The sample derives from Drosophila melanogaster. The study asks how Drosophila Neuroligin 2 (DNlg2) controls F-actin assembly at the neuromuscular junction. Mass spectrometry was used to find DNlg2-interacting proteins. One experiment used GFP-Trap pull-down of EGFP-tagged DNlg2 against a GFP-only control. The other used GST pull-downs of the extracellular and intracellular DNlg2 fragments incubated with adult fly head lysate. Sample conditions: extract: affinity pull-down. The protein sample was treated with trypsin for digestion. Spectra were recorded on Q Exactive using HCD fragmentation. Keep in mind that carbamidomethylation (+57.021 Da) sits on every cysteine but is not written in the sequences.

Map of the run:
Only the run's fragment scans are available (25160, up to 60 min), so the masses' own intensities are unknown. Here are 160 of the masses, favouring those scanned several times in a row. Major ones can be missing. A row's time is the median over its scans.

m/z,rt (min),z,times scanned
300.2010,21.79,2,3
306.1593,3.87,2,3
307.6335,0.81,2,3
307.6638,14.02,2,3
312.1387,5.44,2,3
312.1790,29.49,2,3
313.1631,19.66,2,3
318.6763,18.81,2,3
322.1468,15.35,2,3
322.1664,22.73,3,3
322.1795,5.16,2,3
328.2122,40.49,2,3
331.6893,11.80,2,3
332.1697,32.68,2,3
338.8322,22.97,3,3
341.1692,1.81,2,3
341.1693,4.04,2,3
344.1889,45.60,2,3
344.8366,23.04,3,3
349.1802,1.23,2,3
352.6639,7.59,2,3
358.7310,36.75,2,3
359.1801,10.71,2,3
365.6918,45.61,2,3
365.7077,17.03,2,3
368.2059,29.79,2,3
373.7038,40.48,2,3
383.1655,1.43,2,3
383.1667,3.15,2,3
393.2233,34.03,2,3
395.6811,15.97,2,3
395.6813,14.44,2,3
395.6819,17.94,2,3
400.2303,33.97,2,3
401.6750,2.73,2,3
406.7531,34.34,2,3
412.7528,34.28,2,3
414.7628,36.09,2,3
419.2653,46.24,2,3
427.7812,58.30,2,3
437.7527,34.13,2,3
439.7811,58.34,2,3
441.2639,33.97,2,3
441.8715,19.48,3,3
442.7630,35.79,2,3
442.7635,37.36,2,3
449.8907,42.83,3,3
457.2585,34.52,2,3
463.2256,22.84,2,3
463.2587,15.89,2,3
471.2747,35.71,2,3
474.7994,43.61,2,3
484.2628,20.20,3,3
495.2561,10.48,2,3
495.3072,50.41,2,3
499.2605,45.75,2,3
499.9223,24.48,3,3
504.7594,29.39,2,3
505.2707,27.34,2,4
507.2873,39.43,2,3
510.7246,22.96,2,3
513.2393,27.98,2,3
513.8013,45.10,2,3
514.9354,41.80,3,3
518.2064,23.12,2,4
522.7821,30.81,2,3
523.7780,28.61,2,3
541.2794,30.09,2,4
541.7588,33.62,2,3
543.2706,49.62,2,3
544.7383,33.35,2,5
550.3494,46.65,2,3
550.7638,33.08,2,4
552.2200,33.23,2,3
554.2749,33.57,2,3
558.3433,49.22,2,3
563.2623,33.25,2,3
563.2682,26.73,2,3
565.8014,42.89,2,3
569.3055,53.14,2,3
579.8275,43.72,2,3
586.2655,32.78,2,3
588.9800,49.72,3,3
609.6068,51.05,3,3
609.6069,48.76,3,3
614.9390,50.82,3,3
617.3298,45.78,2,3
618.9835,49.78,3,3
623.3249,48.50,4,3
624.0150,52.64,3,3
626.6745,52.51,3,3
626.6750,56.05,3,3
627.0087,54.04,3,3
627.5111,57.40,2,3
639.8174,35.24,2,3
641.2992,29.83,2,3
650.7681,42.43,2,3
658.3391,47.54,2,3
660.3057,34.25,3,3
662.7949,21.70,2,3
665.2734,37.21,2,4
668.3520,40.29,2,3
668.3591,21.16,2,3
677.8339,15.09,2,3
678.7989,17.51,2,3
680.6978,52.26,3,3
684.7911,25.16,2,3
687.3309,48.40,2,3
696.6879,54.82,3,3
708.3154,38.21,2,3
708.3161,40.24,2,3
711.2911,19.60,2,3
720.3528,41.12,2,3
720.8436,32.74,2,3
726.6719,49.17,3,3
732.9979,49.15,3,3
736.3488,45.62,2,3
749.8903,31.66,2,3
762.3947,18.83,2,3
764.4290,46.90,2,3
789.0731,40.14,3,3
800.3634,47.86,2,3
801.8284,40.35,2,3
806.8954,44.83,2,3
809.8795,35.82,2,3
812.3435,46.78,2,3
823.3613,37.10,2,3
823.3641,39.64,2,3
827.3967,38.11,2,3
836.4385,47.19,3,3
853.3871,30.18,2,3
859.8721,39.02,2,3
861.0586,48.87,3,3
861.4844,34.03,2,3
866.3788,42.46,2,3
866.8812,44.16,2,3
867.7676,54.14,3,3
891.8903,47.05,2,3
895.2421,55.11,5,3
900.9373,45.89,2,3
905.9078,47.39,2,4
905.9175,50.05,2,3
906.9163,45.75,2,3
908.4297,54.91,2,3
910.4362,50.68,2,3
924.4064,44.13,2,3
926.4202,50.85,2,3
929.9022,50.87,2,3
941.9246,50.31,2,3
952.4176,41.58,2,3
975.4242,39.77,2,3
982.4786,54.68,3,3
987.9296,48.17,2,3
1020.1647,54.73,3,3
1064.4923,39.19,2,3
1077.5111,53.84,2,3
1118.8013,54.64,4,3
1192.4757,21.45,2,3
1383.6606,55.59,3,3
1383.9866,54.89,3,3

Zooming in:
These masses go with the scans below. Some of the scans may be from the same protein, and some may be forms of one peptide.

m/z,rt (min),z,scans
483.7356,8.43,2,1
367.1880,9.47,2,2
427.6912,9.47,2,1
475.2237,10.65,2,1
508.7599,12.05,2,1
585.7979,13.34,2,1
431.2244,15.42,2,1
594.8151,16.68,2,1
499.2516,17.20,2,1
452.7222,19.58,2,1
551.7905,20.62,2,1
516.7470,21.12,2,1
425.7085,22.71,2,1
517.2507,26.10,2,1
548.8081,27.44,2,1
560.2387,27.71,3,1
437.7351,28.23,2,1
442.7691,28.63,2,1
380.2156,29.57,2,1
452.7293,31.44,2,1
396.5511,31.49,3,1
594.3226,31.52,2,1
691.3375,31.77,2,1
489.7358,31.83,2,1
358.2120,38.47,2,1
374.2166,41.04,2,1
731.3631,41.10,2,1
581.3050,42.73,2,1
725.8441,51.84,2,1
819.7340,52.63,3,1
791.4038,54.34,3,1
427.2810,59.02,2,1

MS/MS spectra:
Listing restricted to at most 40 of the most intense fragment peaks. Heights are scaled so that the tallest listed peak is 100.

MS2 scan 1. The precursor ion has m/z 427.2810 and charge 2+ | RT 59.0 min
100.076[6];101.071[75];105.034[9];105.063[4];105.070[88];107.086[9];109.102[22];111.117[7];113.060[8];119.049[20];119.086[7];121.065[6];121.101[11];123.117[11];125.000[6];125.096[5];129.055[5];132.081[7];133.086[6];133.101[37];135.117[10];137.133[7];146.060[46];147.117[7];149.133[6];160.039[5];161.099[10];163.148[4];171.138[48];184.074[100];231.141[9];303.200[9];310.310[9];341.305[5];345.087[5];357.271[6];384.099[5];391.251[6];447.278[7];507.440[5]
What each peak is: no assignments
First choice: unassigned

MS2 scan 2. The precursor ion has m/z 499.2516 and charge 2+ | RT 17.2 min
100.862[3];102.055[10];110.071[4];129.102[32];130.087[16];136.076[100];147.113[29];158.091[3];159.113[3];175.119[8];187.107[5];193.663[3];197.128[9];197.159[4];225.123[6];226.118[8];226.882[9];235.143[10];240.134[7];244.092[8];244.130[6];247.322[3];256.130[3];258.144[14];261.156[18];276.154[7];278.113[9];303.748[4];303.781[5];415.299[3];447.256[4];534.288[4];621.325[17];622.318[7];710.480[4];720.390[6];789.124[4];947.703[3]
What each peak is: 129.10 (y1-H2O+); 130.09 (y1-NH3+); 136.08 (imm(Y)); 147.11 (y1+); 159.11 (internal VS-CO); 187.11 (internal VS); 244.13 (y2-NH3+); 261.16 (y2+); 278.11 (b3+); 447.26 (y4+); 534.29 (y5+); 621.33 (y6+); 720.39 (y7+)
First choice: GGYVSSSVNK
Probability: 0.99

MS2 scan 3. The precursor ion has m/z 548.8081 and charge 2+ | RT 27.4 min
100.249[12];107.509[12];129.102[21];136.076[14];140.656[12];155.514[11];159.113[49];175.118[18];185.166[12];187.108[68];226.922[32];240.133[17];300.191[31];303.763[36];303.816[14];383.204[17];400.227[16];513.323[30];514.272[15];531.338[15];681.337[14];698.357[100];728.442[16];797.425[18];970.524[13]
What each peak is: 159.11 (a2+); 175.12 (y1+); 187.11 (b2+); 300.19 (b3+); 383.20 (y3-NH3+); 400.23 (y3+); 514.27 (y4+); 698.36 (y6+); 797.43 (y7+)
First choice: SVIVPSNPQR
Probability: 0.99

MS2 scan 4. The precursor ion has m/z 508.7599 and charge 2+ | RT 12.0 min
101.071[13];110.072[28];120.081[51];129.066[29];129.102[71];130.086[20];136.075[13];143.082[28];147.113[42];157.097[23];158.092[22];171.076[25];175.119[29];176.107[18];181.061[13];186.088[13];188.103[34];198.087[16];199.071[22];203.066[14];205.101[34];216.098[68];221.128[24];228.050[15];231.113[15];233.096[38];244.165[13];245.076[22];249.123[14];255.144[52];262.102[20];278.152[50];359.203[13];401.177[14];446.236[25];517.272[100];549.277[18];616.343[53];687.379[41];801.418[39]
What each peak is: 158.09 (y1-NH3+); 175.12 (y1+); 186.09 (internal NA); 188.10 (a2+); 198.09 (b2-H2O+); 199.07 (b2-NH3+); 216.10 (b2+); 255.14 (y2-NH3+); 359.20 (y3+); 401.18 (b4+); 446.24 (y4+); 517.27 (y5+); 616.34 (y6+); 687.38 (y7+); 801.42 (y8+)
First choice: NTNAVASSPR
Probability: 0.99

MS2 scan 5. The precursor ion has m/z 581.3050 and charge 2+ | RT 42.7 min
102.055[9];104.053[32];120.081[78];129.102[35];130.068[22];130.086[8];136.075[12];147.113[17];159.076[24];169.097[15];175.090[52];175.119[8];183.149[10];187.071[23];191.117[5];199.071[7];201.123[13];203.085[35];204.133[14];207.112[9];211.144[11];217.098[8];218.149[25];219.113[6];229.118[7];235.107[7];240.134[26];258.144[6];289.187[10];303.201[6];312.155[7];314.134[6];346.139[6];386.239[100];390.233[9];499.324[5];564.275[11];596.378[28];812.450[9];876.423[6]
What each peak is: 102.06 (imm(E)); 104.05 (imm(M)); 120.08 (imm(F)); 129.10 (y1-H2O+); 130.09 (y1-NH3+); 147.11 (y1+); 169.10 (internal PA); 175.09 (a2+); 183.15 (internal PL-CO); 191.12 (internal AF-CO); 201.12 (y2-NH3+); 203.09 (b2+); 207.11 (internal FS-CO); 211.14 (internal PL); 217.10 (internal FS-H2O); 218.15 (y2+); 219.11 (internal AF); 235.11 (internal FS); 240.13 (internal PAA); 289.19 (y3+); 314.13 (internal SEP); 386.24 (y4+); 499.32 (y5+); 596.38 (y6+); 812.45 (y8+)
First choice: MAFSEPLPAAK
Probability: 0.99

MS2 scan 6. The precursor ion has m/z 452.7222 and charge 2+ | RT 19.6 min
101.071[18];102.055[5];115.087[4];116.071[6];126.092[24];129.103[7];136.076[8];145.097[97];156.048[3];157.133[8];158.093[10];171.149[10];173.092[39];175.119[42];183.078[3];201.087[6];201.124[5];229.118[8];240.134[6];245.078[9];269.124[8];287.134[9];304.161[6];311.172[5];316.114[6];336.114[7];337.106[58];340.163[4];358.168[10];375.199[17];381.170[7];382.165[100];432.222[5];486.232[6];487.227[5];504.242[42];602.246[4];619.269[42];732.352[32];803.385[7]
What each peak is: 102.06 (imm(E)); 145.10 (a2+); 158.09 (y1-NH3+); 173.09 (b2+); 175.12 (y1+); 183.08 (internal EA-H2O); 201.09 (internal EA); 201.12 (internal LD-CO); 229.12 (internal LD); 245.08 (internal DE); 287.13 (y2-NH3+); 304.16 (y2+); 316.11 (internal DEA); 358.17 (y3-NH3+); 375.20 (y3+); 486.23 (y4-H2O+); 504.24 (y4+); 602.25 (y5-NH3+); 619.27 (y5+); 732.35 (y6+); 803.39 (y7+)
First choice: TALDEAER
Probability: 0.99

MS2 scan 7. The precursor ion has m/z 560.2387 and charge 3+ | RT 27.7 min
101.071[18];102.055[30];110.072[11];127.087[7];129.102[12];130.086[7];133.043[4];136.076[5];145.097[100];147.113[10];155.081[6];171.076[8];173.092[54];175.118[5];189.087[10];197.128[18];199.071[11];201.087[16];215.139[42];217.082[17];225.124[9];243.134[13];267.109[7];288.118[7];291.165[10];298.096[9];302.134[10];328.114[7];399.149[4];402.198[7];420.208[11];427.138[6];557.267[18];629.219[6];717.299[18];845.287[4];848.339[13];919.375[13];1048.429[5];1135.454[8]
What each peak is: 102.06 (imm(E)); 110.07 (imm(H)); 129.10 (y1-H2O+); 130.09 (y1-NH3+); 133.04 (imm(C(cam))); 145.10 (a2+); 147.11 (y1+); 155.08 (b2-H2O+); 173.09 (b2+); 189.09 (internal ES-CO); 199.07 (internal ES-H2O); 201.09 (internal AE); 215.14 (internal EL-CO); 217.08 (internal ES); 225.12 (internal EL-H2O); 243.13 (internal EL); 267.11 (internal HE); 288.12 (internal SEA); 291.17 (y3+); 298.10 (internal CH); 302.13 (b3+); 402.20 (y4-H2O+); 420.21 (y4+); 427.14 (internal CHE); 557.27 (y5+); 717.30 (y6+); 848.34 (y7+); 919.38 (y8+); 1135.45 (y10+)
First choice: TAELESEAMCHEGSK
Probability: 0.99

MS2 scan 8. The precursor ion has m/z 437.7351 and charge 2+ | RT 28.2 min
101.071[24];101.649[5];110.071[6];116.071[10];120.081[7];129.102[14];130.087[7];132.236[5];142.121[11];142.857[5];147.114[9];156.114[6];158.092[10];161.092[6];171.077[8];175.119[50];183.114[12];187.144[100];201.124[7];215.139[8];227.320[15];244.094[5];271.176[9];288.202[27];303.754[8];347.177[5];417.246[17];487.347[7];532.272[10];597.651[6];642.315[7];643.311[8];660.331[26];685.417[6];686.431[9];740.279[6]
What each peak is: 101.07 (imm(Q)); 158.09 (y1-NH3+); 175.12 (y1+); 187.14 (a2+); 215.14 (b2+); 244.09 (internal QD); 271.18 (y2-NH3+); 288.20 (y2+); 417.25 (y3+); 532.27 (y4+); 642.32 (y5-H2O+); 660.33 (y5+)
First choice: TIQDEIR
Probability: 0.98

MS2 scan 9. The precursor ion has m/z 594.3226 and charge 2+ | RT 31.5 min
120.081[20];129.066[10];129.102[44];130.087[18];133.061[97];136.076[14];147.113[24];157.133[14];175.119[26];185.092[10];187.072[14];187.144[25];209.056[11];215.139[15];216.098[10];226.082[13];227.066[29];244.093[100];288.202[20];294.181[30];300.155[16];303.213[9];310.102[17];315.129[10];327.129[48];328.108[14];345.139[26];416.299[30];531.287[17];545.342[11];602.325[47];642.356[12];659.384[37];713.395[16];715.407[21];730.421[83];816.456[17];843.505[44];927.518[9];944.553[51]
What each peak is: 129.10 (y1-H2O+); 130.09 (y1-NH3+); 147.11 (y1+); 187.14 (internal TL-CO); 215.14 (internal TL); 216.10 (a2+); 226.08 (b2-H2O+); 227.07 (b2-NH3+); 244.09 (b2+); 303.21 (y2+); 315.13 (internal ANE); 327.13 (b3-H2O+); 345.14 (b3+); 416.30 (y3+); 545.34 (y4+); 642.36 (y5-NH3+); 659.38 (y5+); 713.40 (y6-NH3+); 730.42 (y6+); 843.51 (y7+); 927.52 (y8-NH3+); 944.55 (y8+)
First choice: DQTLANELRK
Probability: 0.99

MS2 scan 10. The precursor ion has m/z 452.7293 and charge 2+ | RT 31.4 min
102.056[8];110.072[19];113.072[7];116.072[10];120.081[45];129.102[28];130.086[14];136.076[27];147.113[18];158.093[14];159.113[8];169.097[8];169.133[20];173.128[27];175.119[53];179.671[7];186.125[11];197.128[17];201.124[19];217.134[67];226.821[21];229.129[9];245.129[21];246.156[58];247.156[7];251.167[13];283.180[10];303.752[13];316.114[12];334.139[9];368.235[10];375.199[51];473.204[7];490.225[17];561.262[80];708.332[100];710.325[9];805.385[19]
What each peak is: 102.06 (imm(E)); 120.08 (imm(F)); 158.09 (y1-NH3+); 169.13 (a2+); 175.12 (y1+); 197.13 (b2+); 217.13 (internal PF-CO); 229.13 (y2-NH3+); 245.13 (internal PF); 246.16 (y2+); 316.11 (internal ADE); 334.14 (internal FAD); 375.20 (y3+); 473.20 (y4-NH3+); 490.23 (y4+); 561.26 (y5+); 708.33 (y6+); 805.39 (y7+)
First choice: VPFADEAR
Probability: 0.99

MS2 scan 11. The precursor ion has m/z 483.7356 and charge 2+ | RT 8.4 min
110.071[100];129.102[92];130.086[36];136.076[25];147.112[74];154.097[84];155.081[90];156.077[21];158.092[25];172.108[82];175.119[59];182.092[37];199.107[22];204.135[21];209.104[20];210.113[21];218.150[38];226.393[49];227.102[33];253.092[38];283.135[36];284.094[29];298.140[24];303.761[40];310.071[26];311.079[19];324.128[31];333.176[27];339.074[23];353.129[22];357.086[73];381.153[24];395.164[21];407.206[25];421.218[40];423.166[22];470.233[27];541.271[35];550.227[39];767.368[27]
What each peak is: 110.07 (imm(H)); 129.10 (y1-H2O+); 130.09 (y1-NH3+); 147.11 (y1+); 172.11 (a2+); 182.09 (b2-H2O+); 218.15 (y2+); 298.14 (internal APE); 324.13 (internal AHD); 333.18 (y3+); 395.16 (internal AHDA); 470.23 (y4+); 541.27 (y5+); 550.23 (internal PEAHD); 767.37 (y7+)
First choice: QAPEAHDAK
Probability: 0.99

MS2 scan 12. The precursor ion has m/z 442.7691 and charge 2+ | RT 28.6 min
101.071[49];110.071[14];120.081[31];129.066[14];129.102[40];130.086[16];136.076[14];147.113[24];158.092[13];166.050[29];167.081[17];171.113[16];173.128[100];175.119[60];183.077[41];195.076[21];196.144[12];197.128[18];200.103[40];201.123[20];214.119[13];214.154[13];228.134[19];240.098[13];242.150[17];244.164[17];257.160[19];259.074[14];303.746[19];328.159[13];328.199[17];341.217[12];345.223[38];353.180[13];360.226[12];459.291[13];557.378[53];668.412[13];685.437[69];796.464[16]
What each peak is: 101.07 (imm(Q)); 158.09 (y1-NH3+); 175.12 (y1+); 183.08 (b2-NH3+); 200.10 (b2+); 257.16 (y2-NH3+); 328.16 (b3+); 328.20 (y3-NH3+); 341.22 (internal QLV); 345.22 (y3+); 557.38 (y5+); 668.41 (y6-NH3+); 685.44 (y6+); 796.46 (y7-NH3+)
First choice: AQQLVAVR
Probability: 0.98

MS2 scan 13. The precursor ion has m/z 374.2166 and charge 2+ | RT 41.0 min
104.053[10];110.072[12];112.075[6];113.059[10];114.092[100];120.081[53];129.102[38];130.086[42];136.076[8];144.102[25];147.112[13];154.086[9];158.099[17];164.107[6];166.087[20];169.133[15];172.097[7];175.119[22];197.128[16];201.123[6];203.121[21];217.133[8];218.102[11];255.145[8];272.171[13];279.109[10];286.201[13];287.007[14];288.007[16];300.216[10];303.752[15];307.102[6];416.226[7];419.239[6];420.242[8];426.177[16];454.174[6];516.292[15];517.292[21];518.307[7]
What each peak is: no assignments
First choice: no reliable match

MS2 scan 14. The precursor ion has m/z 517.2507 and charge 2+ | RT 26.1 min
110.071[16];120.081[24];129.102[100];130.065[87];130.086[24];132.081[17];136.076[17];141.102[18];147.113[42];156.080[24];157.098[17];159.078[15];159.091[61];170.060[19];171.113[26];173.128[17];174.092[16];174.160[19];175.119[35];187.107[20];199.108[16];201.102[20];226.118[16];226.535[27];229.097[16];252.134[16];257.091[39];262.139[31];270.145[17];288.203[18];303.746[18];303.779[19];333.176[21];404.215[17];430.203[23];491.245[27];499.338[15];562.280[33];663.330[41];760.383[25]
What each peak is: 129.10 (y1-H2O+); 130.09 (y1-NH3+); 147.11 (y1+); 159.09 (imm(W)); 252.13 (internal PTA-H2O); 262.14 (y2+); 270.15 (internal PTA); 333.18 (y3+); 404.22 (y4+); 491.25 (y5+); 562.28 (y6+); 663.33 (y7+); 760.38 (y8+)
First choice: WSPTASAADK
Probability: 0.99

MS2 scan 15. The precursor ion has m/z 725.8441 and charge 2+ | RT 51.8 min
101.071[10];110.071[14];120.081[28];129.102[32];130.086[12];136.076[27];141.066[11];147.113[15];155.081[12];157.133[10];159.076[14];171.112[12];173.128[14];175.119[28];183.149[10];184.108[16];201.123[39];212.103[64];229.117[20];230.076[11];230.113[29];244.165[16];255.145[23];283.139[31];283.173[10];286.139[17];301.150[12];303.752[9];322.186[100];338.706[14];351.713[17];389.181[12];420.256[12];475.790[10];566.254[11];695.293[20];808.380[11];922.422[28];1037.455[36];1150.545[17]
What each peak is: 101.07 (a2+); 120.08 (imm(F)); 141.07 (internal GT-H2O); 159.08 (internal GT); 175.12 (y1+); 201.12 (internal ID-CO); 212.10 (b3-H2O+); 229.12 (internal ID); 230.08 (internal DN); 230.11 (b3+); 283.14 (b4-H2O+); 301.15 (b4+); 322.19 (y2+); 566.25 (y4+); 695.29 (y5+); 808.38 (y6+); 922.42 (y7+); 1037.46 (y8+); 1150.55 (y9+)
First choice: AGTAIDNIEEDFR
Probability: 0.99

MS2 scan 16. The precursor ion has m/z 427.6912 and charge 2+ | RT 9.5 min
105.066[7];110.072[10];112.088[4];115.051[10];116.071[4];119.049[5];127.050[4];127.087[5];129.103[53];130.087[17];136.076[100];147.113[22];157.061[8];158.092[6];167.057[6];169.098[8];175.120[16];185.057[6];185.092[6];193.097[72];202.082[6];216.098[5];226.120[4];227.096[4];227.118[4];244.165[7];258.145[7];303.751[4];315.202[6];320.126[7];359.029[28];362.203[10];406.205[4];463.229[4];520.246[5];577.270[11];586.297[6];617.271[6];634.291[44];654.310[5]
What each peak is: 112.09 (imm(R-NH3)); 115.05 (internal GG); 136.08 (imm(Y)); 158.09 (y1-NH3+); 175.12 (y1+); 193.10 (a2+); 202.08 (internal GGS); 406.21 (y4+); 463.23 (y5+); 520.25 (y6+); 577.27 (y7+); 617.27 (y8-NH3+); 634.29 (y8+)
First choice: GYGGGGSGSR
Probability: 0.99

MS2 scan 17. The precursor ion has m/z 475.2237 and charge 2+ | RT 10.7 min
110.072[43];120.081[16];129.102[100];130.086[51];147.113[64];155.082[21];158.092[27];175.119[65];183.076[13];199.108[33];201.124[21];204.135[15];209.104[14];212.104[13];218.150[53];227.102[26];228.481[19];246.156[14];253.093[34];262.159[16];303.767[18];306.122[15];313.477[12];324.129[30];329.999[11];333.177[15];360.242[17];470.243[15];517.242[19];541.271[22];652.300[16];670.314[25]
Relative to scan 11, the neutral mass is about 17.02 Da lighter. Recurring here: that scan's y1+, y2+, y3+ and y5+.
What each peak is: 110.07 (imm(H)); 129.10 (y1-H2O+); 130.09 (y1-NH3+); 147.11 (y1+); 155.08 (a2+); 183.08 (b2+); 199.11 (internal PE-CO); 201.12 (y2-NH3+); 209.10 (internal AH); 218.15 (y2+); 227.10 (internal PE); 253.09 (internal HD); 324.13 (internal AHD); 333.18 (y3+); 541.27 (y5+); 652.30 (y6-H2O+); 670.31 (y6+)
First choice: (-17.03)-QAPEAHDAK
Probability: 0.99

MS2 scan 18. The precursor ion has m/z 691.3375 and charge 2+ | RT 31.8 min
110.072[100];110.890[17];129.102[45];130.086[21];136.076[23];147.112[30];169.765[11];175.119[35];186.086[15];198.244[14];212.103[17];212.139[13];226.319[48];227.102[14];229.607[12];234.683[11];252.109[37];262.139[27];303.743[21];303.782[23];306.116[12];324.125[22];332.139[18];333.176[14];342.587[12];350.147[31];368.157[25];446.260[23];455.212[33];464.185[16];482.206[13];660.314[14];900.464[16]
What each peak is: 110.07 (imm(H)); 129.10 (y1-H2O+); 130.09 (y1-NH3+); 147.11 (y1+); 212.10 (internal NP); 227.10 (internal PE); 252.11 (internal HN); 262.14 (y2+); 333.18 (y3+); 350.15 (b3-H2O+); 368.16 (b3+); 446.26 (y4+); 455.21 (internal PELD); 464.19 (b4-H2O+); 900.46 (y8+)
First choice: ETHNPELDLADK
Probability: 0.90

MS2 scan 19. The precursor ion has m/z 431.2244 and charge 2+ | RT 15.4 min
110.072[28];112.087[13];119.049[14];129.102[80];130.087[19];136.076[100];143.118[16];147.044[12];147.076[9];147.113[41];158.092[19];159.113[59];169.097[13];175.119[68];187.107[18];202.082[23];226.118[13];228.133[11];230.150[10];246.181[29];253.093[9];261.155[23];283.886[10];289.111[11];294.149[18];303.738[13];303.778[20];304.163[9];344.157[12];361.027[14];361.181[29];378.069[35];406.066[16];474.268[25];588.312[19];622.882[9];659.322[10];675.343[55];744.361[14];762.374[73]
What each peak is: 112.09 (imm(R-NH3)); 158.09 (y1-NH3+); 159.11 (a2+); 169.10 (b2-H2O+); 175.12 (y1+); 187.11 (b2+); 202.08 (internal SN); 228.13 (internal NL); 304.16 (y2+); 344.16 (y3-NH3+); 361.18 (y3+); 474.27 (y4+); 588.31 (y5+); 675.34 (y6+); 744.36 (y7-H2O+); 762.37 (y7+)
First choice: VSSNLGER
Probability: 0.99

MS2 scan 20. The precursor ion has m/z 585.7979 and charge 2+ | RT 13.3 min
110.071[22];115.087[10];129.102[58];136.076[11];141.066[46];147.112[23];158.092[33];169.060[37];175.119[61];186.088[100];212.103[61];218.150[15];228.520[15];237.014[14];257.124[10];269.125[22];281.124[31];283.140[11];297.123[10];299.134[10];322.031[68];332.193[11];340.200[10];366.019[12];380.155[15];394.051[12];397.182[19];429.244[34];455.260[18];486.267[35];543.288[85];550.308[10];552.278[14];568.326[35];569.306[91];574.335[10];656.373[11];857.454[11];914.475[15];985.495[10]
What each peak is: 129.10 (y1-H2O+); 147.11 (y1+); 158.09 (a2+); 169.06 (b2-NH3+); 186.09 (b2+); 212.10 (internal GGP); 218.15 (y2+); 257.12 (b3+); 269.13 (internal GPN); 283.14 (internal PNA); 297.12 (b4-NH3+); 332.19 (y3+); 429.24 (y4+); 486.27 (y5+); 543.29 (y6+); 656.37 (y7+); 857.45 (y9+); 914.48 (y10+)
First choice: ANAGSNIGGPNAK
Probability: 0.99

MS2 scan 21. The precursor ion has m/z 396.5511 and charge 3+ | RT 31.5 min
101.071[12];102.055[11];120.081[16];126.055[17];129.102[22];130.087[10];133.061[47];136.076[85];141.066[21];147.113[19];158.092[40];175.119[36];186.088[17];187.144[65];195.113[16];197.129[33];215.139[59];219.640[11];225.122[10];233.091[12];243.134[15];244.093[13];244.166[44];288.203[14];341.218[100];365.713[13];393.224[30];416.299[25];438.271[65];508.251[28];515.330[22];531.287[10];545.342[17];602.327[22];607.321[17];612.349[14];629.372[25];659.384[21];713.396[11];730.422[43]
Same neutral mass as scan 9, in a different charge state and at about the same time. The peaks in common include that scan's b2+, y1+, y3+, y4+, y5+ and y6+.
What each peak is: 101.07 (imm(Q)); 102.06 (imm(E)); 129.10 (y1-H2O+); 130.09 (y1-NH3+); 147.11 (y1+); 244.09 (b2+); 365.71 (y6++); 416.30 (y3+); 545.34 (y4+); 659.38 (y5+); 713.40 (y6-NH3+); 730.42 (y6+)
First choice: DQTLANELRK
Probability: 0.99

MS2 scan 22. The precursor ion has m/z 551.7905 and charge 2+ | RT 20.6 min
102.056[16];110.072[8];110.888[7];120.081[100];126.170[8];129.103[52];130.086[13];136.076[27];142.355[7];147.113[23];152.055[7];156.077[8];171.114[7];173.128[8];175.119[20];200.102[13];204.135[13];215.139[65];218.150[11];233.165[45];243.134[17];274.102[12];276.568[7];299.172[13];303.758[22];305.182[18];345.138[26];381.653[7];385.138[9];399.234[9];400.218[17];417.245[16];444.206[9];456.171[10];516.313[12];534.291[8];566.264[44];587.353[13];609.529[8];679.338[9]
What each peak is: 102.06 (imm(E)); 129.10 (y1-H2O+); 130.09 (y1-NH3+); 147.11 (y1+); 215.14 (a2+); 218.15 (y2+); 243.13 (b2+); 274.10 (internal DSA); 299.17 (internal AVQ); 345.14 (internal DSAA); 399.23 (y4-H2O+); 400.22 (y4-NH3+); 417.25 (y4+); 516.31 (y5+); 587.35 (y6+)
First choice: LEDSAAVQAAK
Probability: 0.95

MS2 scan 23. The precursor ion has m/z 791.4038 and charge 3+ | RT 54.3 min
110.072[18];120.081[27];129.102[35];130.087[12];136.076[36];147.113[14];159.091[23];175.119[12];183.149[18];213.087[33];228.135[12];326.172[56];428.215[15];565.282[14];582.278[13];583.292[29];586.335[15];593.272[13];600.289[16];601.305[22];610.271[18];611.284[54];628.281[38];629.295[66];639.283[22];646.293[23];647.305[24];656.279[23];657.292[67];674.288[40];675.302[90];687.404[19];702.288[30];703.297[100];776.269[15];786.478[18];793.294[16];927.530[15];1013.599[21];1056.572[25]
What each peak is: 129.10 (y1-H2O+); 130.09 (y1-NH3+); 147.11 (y1+); 687.40 (y6+); 776.27 (b7-NH3+); 786.48 (y7+); 793.29 (b7+); 1013.60 (y10+)
First choice: ICSGNTCPLDAAVGGIVAQEVLK
Probability: 0.60

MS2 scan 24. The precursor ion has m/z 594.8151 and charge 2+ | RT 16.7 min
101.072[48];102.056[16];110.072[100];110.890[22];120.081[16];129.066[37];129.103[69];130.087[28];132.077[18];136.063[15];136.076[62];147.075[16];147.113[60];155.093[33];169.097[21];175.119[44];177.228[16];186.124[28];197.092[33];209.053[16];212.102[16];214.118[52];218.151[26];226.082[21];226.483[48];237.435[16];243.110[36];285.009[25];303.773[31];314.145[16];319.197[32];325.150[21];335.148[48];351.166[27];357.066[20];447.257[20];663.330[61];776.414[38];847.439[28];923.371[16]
What each peak is: 101.07 (imm(Q)); 102.06 (imm(E)); 129.10 (y1-H2O+); 130.09 (y1-NH3+); 147.11 (y1+); 186.12 (a2+); 197.09 (b2-NH3+); 214.12 (b2+); 218.15 (y2+); 314.15 (internal NQA); 319.20 (y3+); 325.15 (b3-NH3+); 447.26 (y4+); 663.33 (y6+); 776.41 (y7+); 847.44 (y8+)
First choice: VNQALSEQTAK
Probability: 0.99

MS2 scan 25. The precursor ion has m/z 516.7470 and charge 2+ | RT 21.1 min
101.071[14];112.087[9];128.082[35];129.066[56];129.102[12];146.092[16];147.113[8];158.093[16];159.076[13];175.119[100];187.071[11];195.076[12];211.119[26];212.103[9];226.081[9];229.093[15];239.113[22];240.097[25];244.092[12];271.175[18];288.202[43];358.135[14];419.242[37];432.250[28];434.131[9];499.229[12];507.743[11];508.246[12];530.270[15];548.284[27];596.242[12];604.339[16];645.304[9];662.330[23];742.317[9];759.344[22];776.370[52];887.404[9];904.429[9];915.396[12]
What each peak is: 101.07 (a1+); 112.09 (imm(R-NH3)); 158.09 (y1-NH3+); 175.12 (y1+); 226.08 (internal NE-H2O); 229.09 (internal NN); 239.11 (b2-H2O+); 240.10 (b2-NH3+); 244.09 (internal NE); 271.18 (y2-NH3+); 288.20 (y2+); 358.14 (internal NNE); 419.24 (y3+); 507.74 (parent-H2O++); 508.25 (parent-H2O++ M+1); 530.27 (y4-H2O+); 548.28 (y4+); 596.24 (b5-H2O+); 645.30 (y5-NH3+); 662.33 (y5+); 759.34 (y6-NH3+); 776.37 (y6+); 887.40 (y7-NH3+); 904.43 (y7+)
First choice: QQNNEMLR
Probability: 0.99

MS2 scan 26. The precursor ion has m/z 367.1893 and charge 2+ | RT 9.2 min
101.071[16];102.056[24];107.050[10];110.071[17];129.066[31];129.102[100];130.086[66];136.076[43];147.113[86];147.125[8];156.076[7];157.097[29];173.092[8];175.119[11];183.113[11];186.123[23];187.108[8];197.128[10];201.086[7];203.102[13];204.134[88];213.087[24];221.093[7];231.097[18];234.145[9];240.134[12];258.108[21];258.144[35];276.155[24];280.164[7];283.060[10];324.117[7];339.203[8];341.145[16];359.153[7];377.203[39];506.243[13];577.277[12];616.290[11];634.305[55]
What each peak is: 101.07 (internal GA-CO); 102.06 (imm(E)); 129.07 (internal GA); 129.10 (a2+); 130.09 (y1-NH3+); 147.11 (y1+); 157.10 (b2+); 173.09 (internal AE-CO); 201.09 (internal AE); 203.10 (internal ET-CO); 213.09 (internal ET-H2O); 231.10 (internal ET); 258.11 (internal GAE); 258.14 (y2-H2O+); 276.16 (y2+); 359.15 (internal GAET); 377.20 (y3+); 506.24 (y4+); 577.28 (y5+); 616.29 (y6-H2O+); 634.31 (y6+)
First choice: VGAETEK
Probability: 0.99

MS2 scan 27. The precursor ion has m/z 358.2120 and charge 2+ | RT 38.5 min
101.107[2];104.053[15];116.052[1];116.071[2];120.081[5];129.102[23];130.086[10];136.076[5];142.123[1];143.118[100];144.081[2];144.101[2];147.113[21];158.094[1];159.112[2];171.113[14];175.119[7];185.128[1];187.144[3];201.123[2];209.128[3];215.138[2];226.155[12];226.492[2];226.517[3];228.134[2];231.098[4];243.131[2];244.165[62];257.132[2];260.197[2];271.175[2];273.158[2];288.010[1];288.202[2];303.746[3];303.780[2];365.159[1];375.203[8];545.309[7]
What each peak is: 101.11 (imm(K)); 104.05 (imm(M)); 129.10 (y1-H2O+); 130.09 (y1-NH3+); 143.12 (a2+); 147.11 (y1+); 171.11 (b2+); 226.16 (y2-H2O+); 228.13 (b3+); 244.17 (y2+); 273.16 (y5++); 375.20 (y3+); 545.31 (y5+)
First choice: GIGLMPK
Probability: 0.95

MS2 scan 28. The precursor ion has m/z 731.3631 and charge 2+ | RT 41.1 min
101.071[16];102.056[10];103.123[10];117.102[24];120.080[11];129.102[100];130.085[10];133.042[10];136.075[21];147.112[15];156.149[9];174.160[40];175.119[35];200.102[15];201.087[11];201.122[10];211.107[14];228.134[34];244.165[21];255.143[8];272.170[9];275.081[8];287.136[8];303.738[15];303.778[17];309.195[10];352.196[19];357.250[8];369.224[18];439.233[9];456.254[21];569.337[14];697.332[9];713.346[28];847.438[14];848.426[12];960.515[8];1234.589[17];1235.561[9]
What each peak is: 101.07 (imm(Q)); 133.04 (imm(C(cam))); 136.08 (imm(Y)); 175.12 (y1+); 211.11 (b2-NH3+); 228.13 (b2+); 255.14 (y2-NH3+); 272.17 (y2+); 352.20 (y3-NH3+); 369.22 (y3+); 439.23 (y4-NH3+); 456.25 (y4+); 569.34 (y5+); 847.44 (y7+); 960.52 (y8+); 1234.59 (y10+)
First choice: VQCNLDYISPPR
Probability: 0.99

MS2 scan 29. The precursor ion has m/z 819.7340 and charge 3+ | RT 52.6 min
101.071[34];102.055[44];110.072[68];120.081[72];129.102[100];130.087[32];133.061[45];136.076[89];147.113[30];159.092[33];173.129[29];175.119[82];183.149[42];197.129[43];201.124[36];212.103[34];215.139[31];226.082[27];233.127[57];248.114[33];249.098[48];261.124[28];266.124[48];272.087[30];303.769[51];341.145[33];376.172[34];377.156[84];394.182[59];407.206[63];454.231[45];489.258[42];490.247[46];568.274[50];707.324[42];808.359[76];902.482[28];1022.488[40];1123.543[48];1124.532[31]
What each peak is: 101.07 (a1+); 102.06 (imm(E)); 110.07 (imm(H)); 136.08 (imm(Y)); 175.12 (y1+); 197.13 (internal TL-H2O); 212.10 (internal NP); 215.14 (internal TL); 233.13 (internal PY-CO); 248.11 (b2-H2O+); 249.10 (b2-NH3+); 261.12 (internal PY); 266.12 (b2+); 341.15 (internal ENP); 376.17 (b3-H2O+); 377.16 (b3-NH3+); 394.18 (b3+); 407.21 (y3+); 454.23 (internal LENP); 489.26 (b4-H2O+); 568.27 (internal PGGLEN); 808.36 (y7+); 1022.49 (y9+); 1123.54 (y10+)
First choice: QHQIPGGLENPYTTLTANDMTR
Probability: 0.90

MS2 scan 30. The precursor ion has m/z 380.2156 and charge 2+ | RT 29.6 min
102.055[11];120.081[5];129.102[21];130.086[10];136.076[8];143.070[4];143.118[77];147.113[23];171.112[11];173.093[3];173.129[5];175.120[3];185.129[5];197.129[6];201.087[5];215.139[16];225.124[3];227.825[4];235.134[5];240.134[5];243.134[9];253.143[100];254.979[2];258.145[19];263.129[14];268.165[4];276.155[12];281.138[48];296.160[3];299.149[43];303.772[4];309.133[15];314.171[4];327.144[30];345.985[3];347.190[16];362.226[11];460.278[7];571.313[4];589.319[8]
What each peak is: 102.06 (imm(E)); 129.10 (y1-H2O+); 130.09 (y1-NH3+); 143.12 (a2+); 147.11 (y1+); 171.11 (b2+); 258.15 (y2-H2O+); 276.16 (y2+); 296.16 (internal ELA-H2O); 314.17 (internal ELA); 347.19 (y3+); 460.28 (y4+); 571.31 (y5-H2O+); 589.32 (y5+)
First choice: GLELAEK
Probability: 0.99

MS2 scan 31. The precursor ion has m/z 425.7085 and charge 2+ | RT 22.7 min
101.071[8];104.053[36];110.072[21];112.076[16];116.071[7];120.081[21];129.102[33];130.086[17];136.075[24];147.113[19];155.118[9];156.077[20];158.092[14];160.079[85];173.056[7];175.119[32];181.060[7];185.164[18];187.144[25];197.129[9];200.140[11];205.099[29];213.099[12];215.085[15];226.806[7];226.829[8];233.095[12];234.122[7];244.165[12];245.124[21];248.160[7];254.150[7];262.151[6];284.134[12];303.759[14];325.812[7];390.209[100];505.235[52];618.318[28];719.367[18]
What each peak is: 104.05 (imm(M)); 158.09 (y1-NH3+); 173.06 (internal DG); 175.12 (y1+); 205.10 (a2+); 215.09 (b2-H2O+); 233.10 (b2+); 245.12 (y2-NH3+); 262.15 (y2+); 390.21 (y4+); 505.24 (y5+); 618.32 (y6+); 719.37 (y7+)
First choice: MTIDGASR
Probability: 0.99

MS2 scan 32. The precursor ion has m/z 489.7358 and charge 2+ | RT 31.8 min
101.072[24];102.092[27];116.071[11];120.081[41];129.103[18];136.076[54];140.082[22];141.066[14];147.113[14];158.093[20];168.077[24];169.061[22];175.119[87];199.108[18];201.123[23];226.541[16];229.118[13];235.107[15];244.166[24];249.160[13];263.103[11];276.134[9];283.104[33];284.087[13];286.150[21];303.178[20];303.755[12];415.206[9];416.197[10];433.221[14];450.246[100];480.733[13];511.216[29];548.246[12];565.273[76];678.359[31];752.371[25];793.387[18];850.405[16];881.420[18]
What each peak is: 101.07 (a1+); 120.08 (imm(F)); 158.09 (a2+); 168.08 (b2-H2O+); 169.06 (b2-NH3+); 175.12 (y1+); 201.12 (internal DL-CO); 229.12 (internal DL); 235.11 (internal DF-CO); 263.10 (internal DF); 276.13 (internal FQ); 283.10 (b3-H2O+); 284.09 (b3-NH3+); 286.15 (y2-NH3+); 303.18 (y2+); 433.22 (y3-NH3+); 450.25 (y3+); 480.73 (parent-H2O++); 511.22 (b5-H2O+); 548.25 (y4-NH3+); 565.27 (y4+); 678.36 (y5+); 793.39 (y6+); 850.41 (y7+)
First choice: QGDLDFQR
Probability: 0.99

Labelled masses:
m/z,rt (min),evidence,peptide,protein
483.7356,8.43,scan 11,QAPEAHDAK,GH07049p (Q9VTC3)
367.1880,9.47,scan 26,VGAETEK,Uba1
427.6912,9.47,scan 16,GYGGGGSGSR,"Uncharacterized protein, isoform C (E1JGL8)"
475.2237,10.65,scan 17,(-17.03)-QAPEAHDAK,GH07049p (Q9VTC3)
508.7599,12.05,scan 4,NTNAVASSPR,"Uncharacterized protein, isoform L (H9XVM9)"
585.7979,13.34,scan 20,ANAGSNIGGPNAK,vig
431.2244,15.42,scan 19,VSSNLGER,Galactose mutarotase (C5WLR2)
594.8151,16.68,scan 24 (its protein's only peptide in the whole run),VNQALSEQTAK,"Alanine--glyoxylate aminotransferase 2, mitochondrial (Q95TT3) (rests on one peptide)"
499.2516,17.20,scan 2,GGYVSSSVNK,coro
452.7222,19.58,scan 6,TALDEAER,Actn
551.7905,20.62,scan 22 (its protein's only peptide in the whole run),LEDSAAVQAAK,Cpr57A (rests on one peptide)
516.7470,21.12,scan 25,QQNNEMLR,Actn
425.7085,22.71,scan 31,MTIDGASR,"Uncharacterized protein, isoform C (E1JGL8)"
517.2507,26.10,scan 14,WSPTASAADK,Tudor-SN
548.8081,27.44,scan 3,SVIVPSNPQR,"Uncharacterized protein, isoform L (H9XVM9)"
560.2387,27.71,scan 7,TAELESEAMCHEGSK,coro
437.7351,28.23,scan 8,TIQDEIR,coro
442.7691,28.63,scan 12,AQQLVAVR,GluProRS
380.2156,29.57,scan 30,GLELAEK,Actn
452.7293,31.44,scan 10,VPFADEAR,Tudor-SN
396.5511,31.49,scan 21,DQTLANELRK,Actn
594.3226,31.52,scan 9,DQTLANELRK,Actn
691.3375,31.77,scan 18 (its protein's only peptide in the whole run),ETHNPELDLADK,ics (rests on one peptide)
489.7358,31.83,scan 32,QGDLDFQR,Actn
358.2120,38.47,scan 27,GIGLMPK,coro
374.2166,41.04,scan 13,no label,-
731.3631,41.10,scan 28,VQCNLDYISPPR,Tudor-SN
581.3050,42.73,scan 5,MAFSEPLPAAK,Uba1
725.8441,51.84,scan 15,AGTAIDNIEEDFR,Actn
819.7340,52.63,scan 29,QHQIPGGLENPYTTLTANDMTR,Actn
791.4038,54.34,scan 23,ICSGNTCPLDAAVGGIVAQEVLK (uncertain),"Uba1, if the peptide is right"
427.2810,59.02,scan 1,no label,-

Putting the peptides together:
- Scans 2, 7, 8 and 27: 4 peptides of Coronin (coro, A0A0B4KEJ7). These scans cover residues 205-219, 315-321, 399-408 and 466-472 of its 535 residues.
- Scans 3 and 4: 2 peptides of Uncharacterized protein, isoform L (Dmel\CG1674, H9XVM9). These scans cover residues 532-551 of its 905 residues.
- Scans 5 and 26: 2 peptides of E1 ubiquitin-activating enzyme (Uba1, Q8T0L3). These scans cover residues 687-693 and 1073-1083 of its 1191 residues. Scan 23 may belong here too.
- Scans 6, 9, 15, 21, 25, 29, 30 and 32: 7 peptides of Alpha-actinin, sarcomeric (Actn, P18091). These scans cover residues 51-63, 402-408, 527-534, 613-634, 647-664 and 819-826 of its 924 residues.
- Scans 10, 14 and 28: 3 peptides of Staphylococcal nuclease domain-containing protein 1 (Tudor-SN, Q9W0S7). These scans cover residues 165-174, 247-254 and 430-441 of its 926 residues.
- Scans 16 and 31: 2 peptides of Uncharacterized protein, isoform C (Dmel\CG30122, E1JGL8). These scans cover residues 748-755 and 987-996 of its 1272 residues.